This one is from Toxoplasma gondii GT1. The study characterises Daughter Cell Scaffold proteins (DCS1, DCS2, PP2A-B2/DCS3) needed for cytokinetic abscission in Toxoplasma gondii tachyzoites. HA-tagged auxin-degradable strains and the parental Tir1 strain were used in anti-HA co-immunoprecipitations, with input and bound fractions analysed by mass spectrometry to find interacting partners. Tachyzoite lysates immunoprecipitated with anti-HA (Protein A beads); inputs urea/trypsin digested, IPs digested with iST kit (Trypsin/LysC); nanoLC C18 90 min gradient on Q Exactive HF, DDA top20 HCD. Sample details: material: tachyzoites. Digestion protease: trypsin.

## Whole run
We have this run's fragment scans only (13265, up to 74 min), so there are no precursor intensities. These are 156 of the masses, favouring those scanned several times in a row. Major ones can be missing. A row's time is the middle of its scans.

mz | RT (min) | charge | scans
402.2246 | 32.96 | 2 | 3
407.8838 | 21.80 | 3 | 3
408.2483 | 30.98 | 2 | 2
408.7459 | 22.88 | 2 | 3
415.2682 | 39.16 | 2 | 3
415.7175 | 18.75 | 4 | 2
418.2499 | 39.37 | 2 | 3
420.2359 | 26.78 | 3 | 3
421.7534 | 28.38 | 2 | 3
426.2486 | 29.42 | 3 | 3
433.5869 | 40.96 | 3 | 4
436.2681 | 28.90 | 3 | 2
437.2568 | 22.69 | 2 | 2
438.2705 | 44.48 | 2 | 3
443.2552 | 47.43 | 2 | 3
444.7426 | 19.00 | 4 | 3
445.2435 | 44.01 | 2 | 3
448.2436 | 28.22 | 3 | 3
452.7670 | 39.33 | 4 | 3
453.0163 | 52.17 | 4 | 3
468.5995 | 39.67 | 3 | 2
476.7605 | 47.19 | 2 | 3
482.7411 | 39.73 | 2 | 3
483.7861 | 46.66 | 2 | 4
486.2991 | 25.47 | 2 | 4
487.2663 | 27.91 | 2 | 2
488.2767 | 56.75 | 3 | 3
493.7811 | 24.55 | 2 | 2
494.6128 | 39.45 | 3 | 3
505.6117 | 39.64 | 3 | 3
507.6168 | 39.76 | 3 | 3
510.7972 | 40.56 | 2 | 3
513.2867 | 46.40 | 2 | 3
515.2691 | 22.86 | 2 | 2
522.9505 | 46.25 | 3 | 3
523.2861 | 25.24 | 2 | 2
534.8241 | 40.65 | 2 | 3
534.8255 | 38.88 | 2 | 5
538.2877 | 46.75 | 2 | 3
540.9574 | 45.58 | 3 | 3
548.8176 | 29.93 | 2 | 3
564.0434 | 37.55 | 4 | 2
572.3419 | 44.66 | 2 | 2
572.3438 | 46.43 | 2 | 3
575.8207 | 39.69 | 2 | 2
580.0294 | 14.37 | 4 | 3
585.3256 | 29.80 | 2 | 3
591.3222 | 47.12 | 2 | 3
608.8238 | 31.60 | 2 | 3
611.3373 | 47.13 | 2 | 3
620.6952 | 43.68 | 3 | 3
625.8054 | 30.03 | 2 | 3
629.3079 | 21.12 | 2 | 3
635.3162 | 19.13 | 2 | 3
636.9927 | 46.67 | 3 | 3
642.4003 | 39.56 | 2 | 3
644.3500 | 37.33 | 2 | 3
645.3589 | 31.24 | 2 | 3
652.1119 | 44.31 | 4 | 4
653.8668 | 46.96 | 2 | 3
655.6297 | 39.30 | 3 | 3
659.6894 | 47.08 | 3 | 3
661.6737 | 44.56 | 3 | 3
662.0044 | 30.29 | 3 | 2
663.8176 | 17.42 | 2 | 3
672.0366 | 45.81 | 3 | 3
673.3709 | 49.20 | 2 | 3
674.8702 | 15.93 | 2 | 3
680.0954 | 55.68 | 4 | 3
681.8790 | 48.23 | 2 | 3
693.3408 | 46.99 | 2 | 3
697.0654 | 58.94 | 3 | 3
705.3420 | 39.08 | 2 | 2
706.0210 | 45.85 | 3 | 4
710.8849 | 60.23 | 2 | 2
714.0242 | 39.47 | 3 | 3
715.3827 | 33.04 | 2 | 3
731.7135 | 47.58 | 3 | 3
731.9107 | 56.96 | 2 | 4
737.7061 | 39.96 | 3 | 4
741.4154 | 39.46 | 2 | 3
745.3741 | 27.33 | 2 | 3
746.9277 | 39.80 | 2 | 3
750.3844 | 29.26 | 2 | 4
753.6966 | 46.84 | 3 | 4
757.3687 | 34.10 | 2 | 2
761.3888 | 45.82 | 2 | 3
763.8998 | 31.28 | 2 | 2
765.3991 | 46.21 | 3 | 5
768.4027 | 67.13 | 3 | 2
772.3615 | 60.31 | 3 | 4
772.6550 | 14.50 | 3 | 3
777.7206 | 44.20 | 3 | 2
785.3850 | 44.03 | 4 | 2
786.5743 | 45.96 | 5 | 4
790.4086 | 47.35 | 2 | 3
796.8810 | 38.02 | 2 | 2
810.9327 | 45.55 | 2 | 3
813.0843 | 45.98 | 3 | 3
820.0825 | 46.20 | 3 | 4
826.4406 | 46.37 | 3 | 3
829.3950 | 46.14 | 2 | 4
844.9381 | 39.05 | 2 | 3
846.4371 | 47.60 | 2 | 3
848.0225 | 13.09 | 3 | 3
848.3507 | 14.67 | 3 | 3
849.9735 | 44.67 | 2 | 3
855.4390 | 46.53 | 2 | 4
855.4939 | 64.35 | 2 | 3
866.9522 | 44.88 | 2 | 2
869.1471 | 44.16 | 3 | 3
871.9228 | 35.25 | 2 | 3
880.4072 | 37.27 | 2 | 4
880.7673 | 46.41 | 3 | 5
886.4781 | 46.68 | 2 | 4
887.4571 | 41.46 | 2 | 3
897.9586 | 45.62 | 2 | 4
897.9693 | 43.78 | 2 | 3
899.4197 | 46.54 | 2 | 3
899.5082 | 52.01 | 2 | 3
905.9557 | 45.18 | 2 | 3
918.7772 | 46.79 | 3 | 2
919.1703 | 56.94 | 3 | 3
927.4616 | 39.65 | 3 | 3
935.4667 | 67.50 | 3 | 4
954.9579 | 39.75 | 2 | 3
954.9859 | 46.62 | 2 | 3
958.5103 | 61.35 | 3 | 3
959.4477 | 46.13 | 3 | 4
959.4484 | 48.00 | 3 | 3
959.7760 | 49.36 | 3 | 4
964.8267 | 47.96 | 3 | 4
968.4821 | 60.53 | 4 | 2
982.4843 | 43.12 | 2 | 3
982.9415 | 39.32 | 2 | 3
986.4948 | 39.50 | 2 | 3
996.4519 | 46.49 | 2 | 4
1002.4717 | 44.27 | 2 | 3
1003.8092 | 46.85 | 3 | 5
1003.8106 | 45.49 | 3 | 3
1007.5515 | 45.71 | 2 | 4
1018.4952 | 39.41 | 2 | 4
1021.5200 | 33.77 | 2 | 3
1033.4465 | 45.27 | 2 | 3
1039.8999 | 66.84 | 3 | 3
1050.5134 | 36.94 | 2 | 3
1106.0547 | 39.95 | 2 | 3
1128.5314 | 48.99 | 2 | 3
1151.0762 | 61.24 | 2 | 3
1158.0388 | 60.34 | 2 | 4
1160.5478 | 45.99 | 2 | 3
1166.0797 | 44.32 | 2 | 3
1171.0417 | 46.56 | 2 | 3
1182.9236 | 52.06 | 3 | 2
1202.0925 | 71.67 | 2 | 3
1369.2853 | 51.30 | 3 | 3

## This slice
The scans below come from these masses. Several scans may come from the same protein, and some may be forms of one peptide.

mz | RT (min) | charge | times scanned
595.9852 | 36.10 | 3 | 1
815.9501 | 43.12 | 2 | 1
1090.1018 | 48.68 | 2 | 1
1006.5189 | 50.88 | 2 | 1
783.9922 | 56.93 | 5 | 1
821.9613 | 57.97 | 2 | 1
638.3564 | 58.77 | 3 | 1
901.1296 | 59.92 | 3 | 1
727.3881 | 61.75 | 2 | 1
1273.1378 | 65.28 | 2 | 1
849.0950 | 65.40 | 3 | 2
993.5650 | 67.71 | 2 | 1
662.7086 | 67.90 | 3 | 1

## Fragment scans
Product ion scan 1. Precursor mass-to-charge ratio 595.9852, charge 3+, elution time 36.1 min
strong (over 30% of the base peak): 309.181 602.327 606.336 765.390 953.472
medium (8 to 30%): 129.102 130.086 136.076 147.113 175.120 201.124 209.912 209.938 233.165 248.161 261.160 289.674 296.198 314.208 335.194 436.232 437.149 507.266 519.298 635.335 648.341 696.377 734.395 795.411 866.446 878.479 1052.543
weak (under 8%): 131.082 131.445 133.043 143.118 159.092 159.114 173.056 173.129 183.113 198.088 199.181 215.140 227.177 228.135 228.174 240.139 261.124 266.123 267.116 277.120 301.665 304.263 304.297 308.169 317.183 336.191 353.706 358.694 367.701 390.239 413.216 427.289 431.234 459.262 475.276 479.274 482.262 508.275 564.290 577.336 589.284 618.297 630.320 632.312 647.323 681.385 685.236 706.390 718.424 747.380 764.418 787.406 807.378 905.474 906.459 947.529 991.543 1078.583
Peak assignments: {"y1 +K": 147.113, "y4 +C(cam)LV": 519.298, "y5 +E": 648.341, "y6 +F": 795.411, "y7 +A": 866.446, "y8 +S": 953.472, "y9 +V": 1052.543, "b3 +VAH": 308.169, "b4 +Q": 436.232, "b5 +A": 507.266, "b6 +V": 606.336, "b7 +Q": 734.395, "b7(2+)": 367.701, "b10 +VSA": 991.543, "y1-H2O": 129.102, "y1-NH3": 130.086, "y5-H2O": 630.320, "b7-H2O(2+)": 358.694, "a2": 143.118, "a5": 479.274, "internal FEC(cam)": 437.149, "C(cam) immonium": 133.043}
Proposed sequence: VAHQAVQVSAFEC(cam)LVK
Estimated confidence: 0.99

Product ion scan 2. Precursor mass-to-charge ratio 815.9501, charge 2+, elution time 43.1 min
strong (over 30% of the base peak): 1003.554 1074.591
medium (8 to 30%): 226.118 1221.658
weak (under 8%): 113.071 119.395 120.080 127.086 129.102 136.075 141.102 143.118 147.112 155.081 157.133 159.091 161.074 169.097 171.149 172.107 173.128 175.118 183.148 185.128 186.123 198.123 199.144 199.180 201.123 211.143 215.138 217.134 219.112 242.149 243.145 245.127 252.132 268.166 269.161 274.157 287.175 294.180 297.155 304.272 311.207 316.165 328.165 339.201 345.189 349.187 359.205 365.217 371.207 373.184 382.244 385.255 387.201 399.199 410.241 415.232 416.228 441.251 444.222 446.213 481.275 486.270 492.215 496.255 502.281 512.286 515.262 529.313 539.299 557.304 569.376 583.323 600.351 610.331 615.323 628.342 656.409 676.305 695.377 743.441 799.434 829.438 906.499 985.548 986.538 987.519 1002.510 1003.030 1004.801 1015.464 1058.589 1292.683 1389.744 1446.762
Peak assignments: {"y1 +R": 175.118, "y5": 569.376, "y6 +S": 656.409, "y7 +S": 743.441, "y8 +Y": 906.499, "y9 +P": 1003.554, "y9(2+)": 502.281, "y10 +A": 1074.591, "y11 +F": 1221.658, "y12 +A": 1292.683, "y13 +P": 1389.744, "y13(2+)": 695.377, "y14 +G": 1446.762, "b2 +AL": 185.128, "b3 +G": 242.149, "b4 +P": 339.201, "b5 +A": 410.241, "b6 +F": 557.304, "b7 +A": 628.342, "y9-H2O": 985.548, "y9-NH3": 986.538, "b6-H2O": 539.299, "b7-H2O": 610.331, "a2": 157.133, "a4": 311.207, "a5": 382.244, "a6": 529.313, "a7": 600.351, "internal GP-CO": 127.086, "internal PA-CO": 141.102, "internal GP": 155.081, "internal PA": 169.097, "internal PL-CO": 183.148, "internal PL": 211.143, "internal AF": 219.112, "internal GPA": 226.118, "internal LGP": 268.166, "internal PAF": 316.165, "internal GPAF": 373.184, "internal PAFA": 387.201, "F immonium": 120.080, "Y immonium": 136.075}
Proposed sequence: ALGPAFAPYSSPLLAR
Estimated confidence: 0.99

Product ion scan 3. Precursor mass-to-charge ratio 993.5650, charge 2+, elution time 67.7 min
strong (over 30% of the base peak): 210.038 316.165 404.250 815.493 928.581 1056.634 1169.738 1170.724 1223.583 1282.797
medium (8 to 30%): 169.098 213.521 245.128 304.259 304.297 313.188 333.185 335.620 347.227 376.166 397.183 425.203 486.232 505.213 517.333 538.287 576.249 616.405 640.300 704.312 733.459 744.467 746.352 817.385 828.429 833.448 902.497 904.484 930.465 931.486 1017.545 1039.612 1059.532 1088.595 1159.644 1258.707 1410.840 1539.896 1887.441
Peak assignments: {"y3 +TVK": 347.227, "y4 +G": 404.250, "y5 +L": 517.333, "y6 +V": 616.405, "y7 +Q": 744.467, "y8 +A": 815.493, "y9 +L": 928.581, "y10 +Q": 1056.634, "y11 +L": 1169.738, "y12 +L": 1282.797, "y13 +Q": 1410.840, "y14 +E": 1539.896, "b2 +AP": 169.098, "b3 +F": 316.165, "b5 +ME": 576.249, "b6 +Q": 704.312, "b7 +L": 817.385, "b8 +L": 930.465, "y10-NH3": 1039.612, "internal PF": 245.128, "internal QLA": 313.188, "internal PFM": 376.166, "internal PFME": 505.213, "internal PFMEQL": 746.352}
Proposed sequence: APFMEQLLQLAQVLGTVK
Estimated confidence: 0.99

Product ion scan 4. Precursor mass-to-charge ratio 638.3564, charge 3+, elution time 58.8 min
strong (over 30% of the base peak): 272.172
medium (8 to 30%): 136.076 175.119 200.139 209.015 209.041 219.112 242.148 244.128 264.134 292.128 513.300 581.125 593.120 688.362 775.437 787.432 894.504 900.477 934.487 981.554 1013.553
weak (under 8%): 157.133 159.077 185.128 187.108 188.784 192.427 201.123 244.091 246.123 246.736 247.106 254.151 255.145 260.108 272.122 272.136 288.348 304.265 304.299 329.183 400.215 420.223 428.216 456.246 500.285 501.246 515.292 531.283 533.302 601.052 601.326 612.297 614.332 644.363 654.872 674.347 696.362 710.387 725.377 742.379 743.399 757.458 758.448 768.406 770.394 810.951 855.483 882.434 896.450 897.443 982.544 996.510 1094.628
Peak assignments: {"y1 +R": 175.119, "y2 +P": 272.172, "y4 +LD": 500.285, "y5 +T": 601.326, "y6 +S": 688.362, "y7 +V": 787.432, "b2 +AS": 159.077, "b4 +LQ": 400.215, "b5 +L": 513.300, "b8 +MQQ": 900.477, "b9 +L": 1013.553, "y2-NH3": 255.145, "y7-NH3": 770.394, "b3-H2O": 254.151, "b8-H2O": 882.434, "b9-NH3": 996.510, "internal SLQ": 329.183, "internal QLMQ": 501.246}
Proposed sequence: ASLQLMQQLLVSTLDPR
Estimated confidence: 0.99

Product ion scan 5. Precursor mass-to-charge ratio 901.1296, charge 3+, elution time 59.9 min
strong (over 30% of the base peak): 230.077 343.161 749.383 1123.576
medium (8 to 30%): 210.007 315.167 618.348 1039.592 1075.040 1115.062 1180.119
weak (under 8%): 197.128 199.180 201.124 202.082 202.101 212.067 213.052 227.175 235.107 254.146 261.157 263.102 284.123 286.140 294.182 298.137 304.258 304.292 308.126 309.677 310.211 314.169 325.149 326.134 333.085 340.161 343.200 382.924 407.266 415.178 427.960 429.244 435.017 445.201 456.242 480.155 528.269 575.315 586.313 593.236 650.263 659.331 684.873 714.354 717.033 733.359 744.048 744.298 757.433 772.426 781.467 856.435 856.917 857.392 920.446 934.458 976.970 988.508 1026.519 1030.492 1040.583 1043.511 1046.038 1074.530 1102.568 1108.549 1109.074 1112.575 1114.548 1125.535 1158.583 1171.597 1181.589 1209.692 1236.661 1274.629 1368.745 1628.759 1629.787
Peak assignments: {"y4": 618.348, "y4(2+)": 309.677, "y8": 988.508, "y15(2+)": 920.446, "y16(2+) +I": 976.970, "y17(2+) +V": 1026.519, "y18(2+) +P": 1075.040, "y19(2+) +P": 1123.576, "y20(2+) +L": 1180.119, "y21(2+) +I": 1236.661, "b2 +ND": 230.077, "b3 +I": 343.161, "b4 +L": 456.242, "y19-H2O(2+)": 1114.548, "y19-NH3(2+)": 1115.062, "y20-NH3(2+)": 1171.597, "b2-H2O": 212.067, "b2-NH3": 213.052, "b3-H2O": 325.149, "b3-NH3": 326.134, "a2": 202.082, "a3": 315.167, "internal PV": 197.128, "internal IL-CO": 199.180, "internal IL": 227.175, "internal PPV": 294.182, "internal PVI": 310.211, "internal LPPV": 407.266}
Proposed sequence: NDILPPVIQFVSENFASPDWTRR
Estimated confidence: 0.90

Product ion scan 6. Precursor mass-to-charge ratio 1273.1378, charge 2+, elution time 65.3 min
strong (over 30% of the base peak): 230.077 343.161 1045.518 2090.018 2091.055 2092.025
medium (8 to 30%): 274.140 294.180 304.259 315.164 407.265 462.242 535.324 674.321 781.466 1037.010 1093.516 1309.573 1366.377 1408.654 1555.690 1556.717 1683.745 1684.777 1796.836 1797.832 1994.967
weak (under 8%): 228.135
Relative to scan 5, the neutral mass is about 156.11 Da lighter. The peaks in common include scan 5's b2 and b3. Moved by the same mass, divided by the ion's charge: that scan's y4 to 462.242 (y3 here), y19(2+) to 1045.518 (y18(2+) here).
Peak assignments: {"y3 +WTR": 462.242, "y5 +PD": 674.321, "y9": 1093.516, "y11 +SE": 1309.573, "y12 +V": 1408.654, "y13 +F": 1555.690, "y14 +Q": 1683.745, "y15 +I": 1796.836, "y18 +PPV": 2090.018, "y18(2+)": 1045.518, "b2 +ND": 230.077, "b3 +I": 343.161, "y18-NH3(2+)": 1037.010, "a3": 315.164, "internal PPV": 294.180, "internal LPPV": 407.265, "internal PPVIQ": 535.324, "y15+i": 1797.832}
Proposed sequence: NDILPPVIQFVSENFASPDWTR
Estimated confidence: 0.99

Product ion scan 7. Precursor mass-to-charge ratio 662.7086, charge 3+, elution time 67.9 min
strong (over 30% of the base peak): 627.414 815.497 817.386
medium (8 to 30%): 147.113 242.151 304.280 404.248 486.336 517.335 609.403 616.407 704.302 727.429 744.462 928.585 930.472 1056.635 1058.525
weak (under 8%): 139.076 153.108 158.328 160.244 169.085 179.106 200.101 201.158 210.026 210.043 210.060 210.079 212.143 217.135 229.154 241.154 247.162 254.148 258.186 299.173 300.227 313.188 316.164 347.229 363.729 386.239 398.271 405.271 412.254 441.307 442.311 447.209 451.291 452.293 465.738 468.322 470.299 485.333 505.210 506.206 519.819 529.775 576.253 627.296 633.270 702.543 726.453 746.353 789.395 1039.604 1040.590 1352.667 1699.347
Same neutral mass as scan 3, at another charge and at about the same time. Shared peaks include that scan's y3, y4, y5, y6, y7, y8, y9 and y10.
Peak assignments: {"y1 +K": 147.113, "y3 +TV": 347.229, "y4 +G": 404.248, "y5 +L": 517.335, "y6 +V": 616.407, "y7 +Q": 744.462, "y8 +A": 815.497, "y9 +L": 928.585, "y10 +Q": 1056.635, "b3 +APF": 316.164, "b4 +M": 447.209, "b5 +E": 576.253, "b6 +Q": 704.302, "b7 +L": 817.386, "b8 +L": 930.472, "b9 +Q": 1058.525, "y2-NH3": 229.154, "y4-H2O": 386.239, "y7-H2O": 726.453, "y7-NH3": 727.429, "y7-H2O(2+)": 363.729, "y10-NH3": 1039.604, "y10-H2O(2+)": 519.819, "a7": 789.395, "internal AQ": 200.101, "internal QL": 242.151, "internal AQV": 299.173, "internal QLA": 313.188, "internal LAQV": 412.254, "internal PFME": 505.210, "internal PFMEQ": 633.270, "internal PFMEQL": 746.353}
Proposed sequence: APFMEQLLQLAQVLGTVK
Estimated confidence: 0.99

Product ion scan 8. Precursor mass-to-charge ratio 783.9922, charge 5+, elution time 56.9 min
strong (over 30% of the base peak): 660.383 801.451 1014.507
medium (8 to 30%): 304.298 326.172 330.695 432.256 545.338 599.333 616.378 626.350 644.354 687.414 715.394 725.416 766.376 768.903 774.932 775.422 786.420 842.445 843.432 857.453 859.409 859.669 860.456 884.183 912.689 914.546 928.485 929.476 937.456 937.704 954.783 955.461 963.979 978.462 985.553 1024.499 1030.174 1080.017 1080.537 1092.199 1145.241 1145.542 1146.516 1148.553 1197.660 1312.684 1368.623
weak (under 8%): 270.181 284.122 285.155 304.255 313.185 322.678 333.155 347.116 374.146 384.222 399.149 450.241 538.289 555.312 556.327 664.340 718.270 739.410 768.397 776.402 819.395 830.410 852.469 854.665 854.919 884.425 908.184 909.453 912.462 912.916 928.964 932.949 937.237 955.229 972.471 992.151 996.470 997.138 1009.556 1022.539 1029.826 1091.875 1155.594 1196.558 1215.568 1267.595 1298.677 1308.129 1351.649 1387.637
Peak assignments: {"y3 +FQR": 450.241, "y5 +PL": 660.383, "y5(2+)": 330.695, "y6 +D": 775.422, "y8 +PL": 985.553, "y15(2+)": 842.445, "y17(2+) +GD": 928.485, "y18(2+) +A": 963.979, "y19(2+) +T": 1014.507, "y20(2+) +M": 1080.017, "y21(2+) +H": 1148.553, "y27(3+)": 992.151, "y29(3+) +WL": 1091.875, "y30(3+) +C(cam)": 1145.241, "b3 +VAV": 270.181, "b4 +N": 384.222, "b21(2+)": 1145.542, "y10-H2O": 1155.594, "y18-NH3(2+)": 955.461, "internal AVN": 285.155, "internal VNV": 313.185, "internal PLD": 326.172, "internal NVC(cam)": 374.146}
Proposed sequence: VAVNVC(cam)WLLHELADHMTAGDGERPASTPLDPLFQR
Estimated confidence: 0.90

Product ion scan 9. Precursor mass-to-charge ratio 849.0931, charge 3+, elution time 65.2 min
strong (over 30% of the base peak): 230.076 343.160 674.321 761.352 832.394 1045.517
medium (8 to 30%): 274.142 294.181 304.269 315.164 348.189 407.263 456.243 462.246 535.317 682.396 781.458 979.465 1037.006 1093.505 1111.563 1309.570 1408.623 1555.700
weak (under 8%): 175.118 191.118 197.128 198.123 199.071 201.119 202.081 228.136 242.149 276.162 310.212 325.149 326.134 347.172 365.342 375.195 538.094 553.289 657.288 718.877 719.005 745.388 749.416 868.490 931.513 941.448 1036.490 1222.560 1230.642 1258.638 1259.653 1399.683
The same neutral mass as scan 6, in a different charge state and at about the same time. Shared peaks include scan 6's b2, b3, y3, y5, y9, y11, y13 and y18(2+).
Peak assignments: {"y1 +R": 175.118, "y2 +T": 276.162, "y3 +W": 462.246, "y5 +PD": 674.321, "y6 +S": 761.352, "y7 +A": 832.394, "y8 +F": 979.465, "y9 +N": 1093.505, "y10 +E": 1222.560, "y11 +S": 1309.570, "y12 +V": 1408.623, "y13 +F": 1555.700, "y18(2+)": 1045.517, "b2 +ND": 230.076, "b3 +I": 343.160, "b4 +L": 456.243, "b5 +P": 553.289, "b7 +PV": 749.416, "y5-NH3": 657.288, "y18-NH3(2+)": 1037.006, "b3-H2O": 325.149, "b3-NH3": 326.134, "a2": 202.081, "a3": 315.164, "internal PV": 197.128, "internal IQ": 242.149, "internal PPV": 294.181, "internal PVI": 310.212, "internal LPPV": 407.263}
Proposed sequence: NDILPPVIQFVSENFASPDWTR
Estimated confidence: 0.99

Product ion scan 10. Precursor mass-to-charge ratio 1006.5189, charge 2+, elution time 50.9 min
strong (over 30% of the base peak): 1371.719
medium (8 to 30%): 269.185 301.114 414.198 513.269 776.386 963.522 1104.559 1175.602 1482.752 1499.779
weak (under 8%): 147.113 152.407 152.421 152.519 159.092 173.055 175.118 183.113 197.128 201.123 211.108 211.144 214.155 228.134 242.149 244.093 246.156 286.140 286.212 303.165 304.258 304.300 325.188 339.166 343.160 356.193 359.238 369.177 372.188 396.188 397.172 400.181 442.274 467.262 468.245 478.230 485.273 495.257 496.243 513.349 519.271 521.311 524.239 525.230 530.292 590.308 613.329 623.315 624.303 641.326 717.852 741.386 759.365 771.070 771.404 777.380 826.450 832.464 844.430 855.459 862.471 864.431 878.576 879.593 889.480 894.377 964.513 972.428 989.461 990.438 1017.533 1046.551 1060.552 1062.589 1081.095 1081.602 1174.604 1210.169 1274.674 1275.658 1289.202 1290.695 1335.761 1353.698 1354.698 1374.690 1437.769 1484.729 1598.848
Peak assignments: {"y1 +R": 175.118, "y2 +A": 246.156, "y3 +L": 359.238, "y4 +C(cam)": 519.271, "y5 +A": 590.308, "y6 +W": 776.386, "y7 +I": 889.480, "y8 +Q": 1017.533, "y9 +S": 1104.559, "y10 +A": 1175.602, "y11 +V": 1274.674, "y12 +P": 1371.719, "y13 +Q": 1499.779, "y14 +V": 1598.848, "b3 +LGD": 286.140, "b4 +Q": 414.198, "b5 +V": 513.269, "b6 +Q": 641.326, "y6-NH3": 759.365, "y12-H2O": 1353.698, "y12-NH3": 1354.698, "y13-NH3": 1482.752, "y13-H2O(2+)": 741.386, "b4-H2O": 396.188, "b4-NH3": 397.172, "b5-H2O": 495.257, "b5-NH3": 496.243, "b6-H2O": 623.315, "b6-NH3": 624.303, "a5": 485.273, "a6": 613.329, "internal GD": 173.055, "internal PV": 197.128, "internal QI-CO": 214.155, "internal QV": 228.134, "internal QI": 242.149, "internal DQ": 244.093, "internal GDQ": 301.114, "internal VQP": 325.188, "internal DQV": 343.160, "internal QVQ": 356.193, "internal GDQV": 400.181, "W immonium": 159.092}
Proposed sequence: LGDQVQPVASQIWAC(cam)LAR
Estimated confidence: 0.99

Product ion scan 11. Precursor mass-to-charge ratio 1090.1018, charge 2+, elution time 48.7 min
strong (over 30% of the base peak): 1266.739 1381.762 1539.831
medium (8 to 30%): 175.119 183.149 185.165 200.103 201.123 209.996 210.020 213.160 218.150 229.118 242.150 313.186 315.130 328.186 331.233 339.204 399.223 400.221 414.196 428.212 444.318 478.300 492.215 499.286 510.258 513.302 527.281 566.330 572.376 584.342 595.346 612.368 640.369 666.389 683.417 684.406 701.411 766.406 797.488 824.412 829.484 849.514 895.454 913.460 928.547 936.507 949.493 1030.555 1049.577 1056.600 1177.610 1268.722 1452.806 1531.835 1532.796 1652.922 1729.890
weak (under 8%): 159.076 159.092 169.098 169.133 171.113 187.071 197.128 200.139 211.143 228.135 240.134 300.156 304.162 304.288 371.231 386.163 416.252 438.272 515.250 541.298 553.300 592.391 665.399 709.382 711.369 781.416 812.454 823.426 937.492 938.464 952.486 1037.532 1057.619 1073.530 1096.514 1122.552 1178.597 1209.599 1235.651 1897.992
Peak assignments: {"y2 +AK": 218.150, "y3 +L": 331.233, "y4 +L": 444.318, "y5 +Q": 572.376, "y6 +E": 701.411, "y7 +Q": 829.484, "y8 +V": 928.547, "y9 +Q": 1056.600, "y11 +PL": 1266.739, "y12 +D": 1381.762, "y13 +A": 1452.806, "y14 +S": 1539.831, "y15 +L": 1652.922, "b2 +VL": 213.160, "b3 +D": 328.186, "b4 +A": 399.223, "b5 +Q": 527.281, "b6 +L": 640.369, "b9 +SAD": 913.460, "y2-H2O": 200.139, "y2-NH3": 201.123, "y7-NH3": 812.454, "b5-NH3": 510.258, "b7-H2O": 709.382, "b8-NH3": 781.416, "b9-H2O": 895.454, "a2": 185.165, "a4": 371.231, "a5": 499.286, "a6": 612.368, "internal SA": 159.076, "internal PL-CO": 183.149, "internal DA": 187.071, "internal AQ": 200.103, "internal PL": 211.143, "internal QV": 228.135, "internal LD": 229.118, "internal QL": 242.150, "internal LDA": 300.156, "internal AQL": 313.186, "internal DAQ": 315.130, "internal PLQ": 339.204, "internal AQLS": 400.221, "internal LDAQ": 428.212, "internal PLQV": 438.272, "internal PLQVQ": 566.330}
Proposed sequence: VLDAQLSADPLQVQEQLLAK
Estimated confidence: 0.99

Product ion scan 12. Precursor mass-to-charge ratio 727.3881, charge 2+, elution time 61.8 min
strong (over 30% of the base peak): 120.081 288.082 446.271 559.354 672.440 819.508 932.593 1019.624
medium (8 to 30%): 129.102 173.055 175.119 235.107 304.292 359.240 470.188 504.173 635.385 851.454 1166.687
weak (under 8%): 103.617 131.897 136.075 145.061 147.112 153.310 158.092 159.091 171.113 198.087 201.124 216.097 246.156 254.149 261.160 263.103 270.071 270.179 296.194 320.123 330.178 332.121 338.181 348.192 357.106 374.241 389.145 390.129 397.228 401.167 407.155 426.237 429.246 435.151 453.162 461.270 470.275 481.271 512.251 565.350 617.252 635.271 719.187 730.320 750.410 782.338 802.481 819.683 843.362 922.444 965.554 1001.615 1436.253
Peak assignments: {"y1 +R": 175.119, "y2 +A": 246.156, "y3 +L": 359.240, "y4 +S": 446.271, "y5 +I": 559.354, "y6 +L": 672.440, "y7 +F": 819.508, "y8 +L": 932.593, "y9 +S": 1019.624, "y10 +F": 1166.687, "b2 +DG": 173.055, "b3 +D": 288.082, "b4 +F": 435.151, "b6 +SL": 635.271, "b7 +F": 782.338, "y1-NH3": 158.092, "y4-NH3": 429.246, "y7-NH3": 802.481, "y9-H2O": 1001.615, "b3-H2O": 270.071, "b5-H2O": 504.173, "b6-H2O": 617.252, "a2": 145.061, "a4": 407.155, "internal SL": 201.124, "internal FS": 235.107, "internal LF": 261.160, "internal DF": 263.103, "internal GDF": 320.123, "internal FSL": 348.192, "internal LFL": 374.241, "F immonium": 120.081}
Proposed sequence: DGDFSLFLISLAR
Estimated confidence: 0.99

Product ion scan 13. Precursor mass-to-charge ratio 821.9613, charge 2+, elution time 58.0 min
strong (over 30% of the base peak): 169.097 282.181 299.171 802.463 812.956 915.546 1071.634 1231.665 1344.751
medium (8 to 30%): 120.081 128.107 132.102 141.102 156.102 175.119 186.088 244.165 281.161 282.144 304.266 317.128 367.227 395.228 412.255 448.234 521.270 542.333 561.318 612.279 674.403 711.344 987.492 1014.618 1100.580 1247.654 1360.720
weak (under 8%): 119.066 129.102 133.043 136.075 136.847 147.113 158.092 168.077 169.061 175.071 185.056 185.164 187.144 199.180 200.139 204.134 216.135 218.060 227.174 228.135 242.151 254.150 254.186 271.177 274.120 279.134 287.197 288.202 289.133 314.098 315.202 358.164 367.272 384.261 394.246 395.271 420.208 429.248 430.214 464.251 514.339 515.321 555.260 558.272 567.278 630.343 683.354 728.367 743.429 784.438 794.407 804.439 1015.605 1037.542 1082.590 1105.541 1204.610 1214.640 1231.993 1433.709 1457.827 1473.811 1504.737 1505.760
Peak assignments: {"y1 +R": 175.119, "y2 +L": 288.202, "y3 +C(cam)": 448.234, "y4 +L": 561.318, "y5 +I": 674.403, "y6 +Q": 802.463, "y7 +I": 915.546, "y8 +V": 1014.618, "y9 +G": 1071.634, "y10 +C(cam)": 1231.665, "y11 +L": 1344.751, "y12 +L": 1457.827, "b2 +QG": 186.088, "b3 +L": 299.171, "b4 +L": 412.255, "b7 +C(cam)GV": 728.367, "b10 +IQI": 1082.590, "y10-NH3": 1214.640, "b2-H2O": 168.077, "b2-NH3": 169.061, "b3-H2O": 281.161, "b3-NH3": 282.144, "b4-H2O": 394.246, "b4-NH3": 395.228, "b5-NH3": 555.260, "b6-NH3": 612.279, "b7-NH3": 711.344, "a2": 158.092, "a3": 271.177, "a4": 384.261, "precursor-H2O(2+)": 812.956, "internal LL-CO": 199.180, "internal C(cam)G": 218.060, "internal LL": 227.174, "internal IQ": 242.151, "internal LC(cam)": 274.120, "internal C(cam)GV": 317.128, "internal LC(cam)GV": 430.214, "C(cam) immonium": 133.043}
Proposed sequence: QGLLC(cam)GVIQILC(cam)LR
Estimated confidence: 0.99

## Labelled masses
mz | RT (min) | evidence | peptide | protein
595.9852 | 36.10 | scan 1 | VAHQAVQVSAFEC(cam)LVK | HEAT repeat-containing protein (A0A125YVL7)
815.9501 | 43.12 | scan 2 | ALGPAFAPYSSPLLAR | HEAT repeat-containing protein (A0A125YVL7)
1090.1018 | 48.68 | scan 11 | VLDAQLSADPLQVQEQLLAK | HEAT repeat-containing protein (A0A125YVL7)
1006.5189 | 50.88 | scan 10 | LGDQVQPVASQIWAC(cam)LAR | HEAT repeat-containing protein (A0A125YVL7)
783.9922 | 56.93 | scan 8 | VAVNVC(cam)WLLHELADHMTAGDGERPASTPLDPLFQR | HEAT repeat-containing protein (A0A125YVL7)
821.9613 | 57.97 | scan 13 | QGLLC(cam)GVIQILC(cam)LR | HEAT repeat-containing protein (A0A125YVL7)
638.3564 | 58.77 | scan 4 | ASLQLMQQLLVSTLDPR | HEAT repeat-containing protein (A0A125YVL7)
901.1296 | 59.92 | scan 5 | NDILPPVIQFVSENFASPDWTRR | HEAT repeat-containing protein (A0A125YVL7)
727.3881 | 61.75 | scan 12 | DGDFSLFLISLAR | HEAT repeat-containing protein (A0A125YVL7)
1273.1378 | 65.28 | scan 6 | NDILPPVIQFVSENFASPDWTR | HEAT repeat-containing protein (A0A125YVL7)
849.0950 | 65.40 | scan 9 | NDILPPVIQFVSENFASPDWTR | HEAT repeat-containing protein (A0A125YVL7)
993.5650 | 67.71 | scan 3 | APFMEQLLQLAQVLGTVK | HEAT repeat-containing protein (A0A125YVL7)
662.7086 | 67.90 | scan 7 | APFMEQLLQLAQVLGTVK | HEAT repeat-containing protein (A0A125YVL7)

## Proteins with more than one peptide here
- Scans 1, 2, 3, 4, 5, 6, 7, 8, 9, 10, 11, 12 and 13: 11 peptides of HEAT repeat-containing protein (TGGT1_295040, A0A125YVL7). These scans cover residues 13-29, 45-77, 275-290, 413-435, 527-561, 630-661, 767-782 and 932-949 of its 971 residues.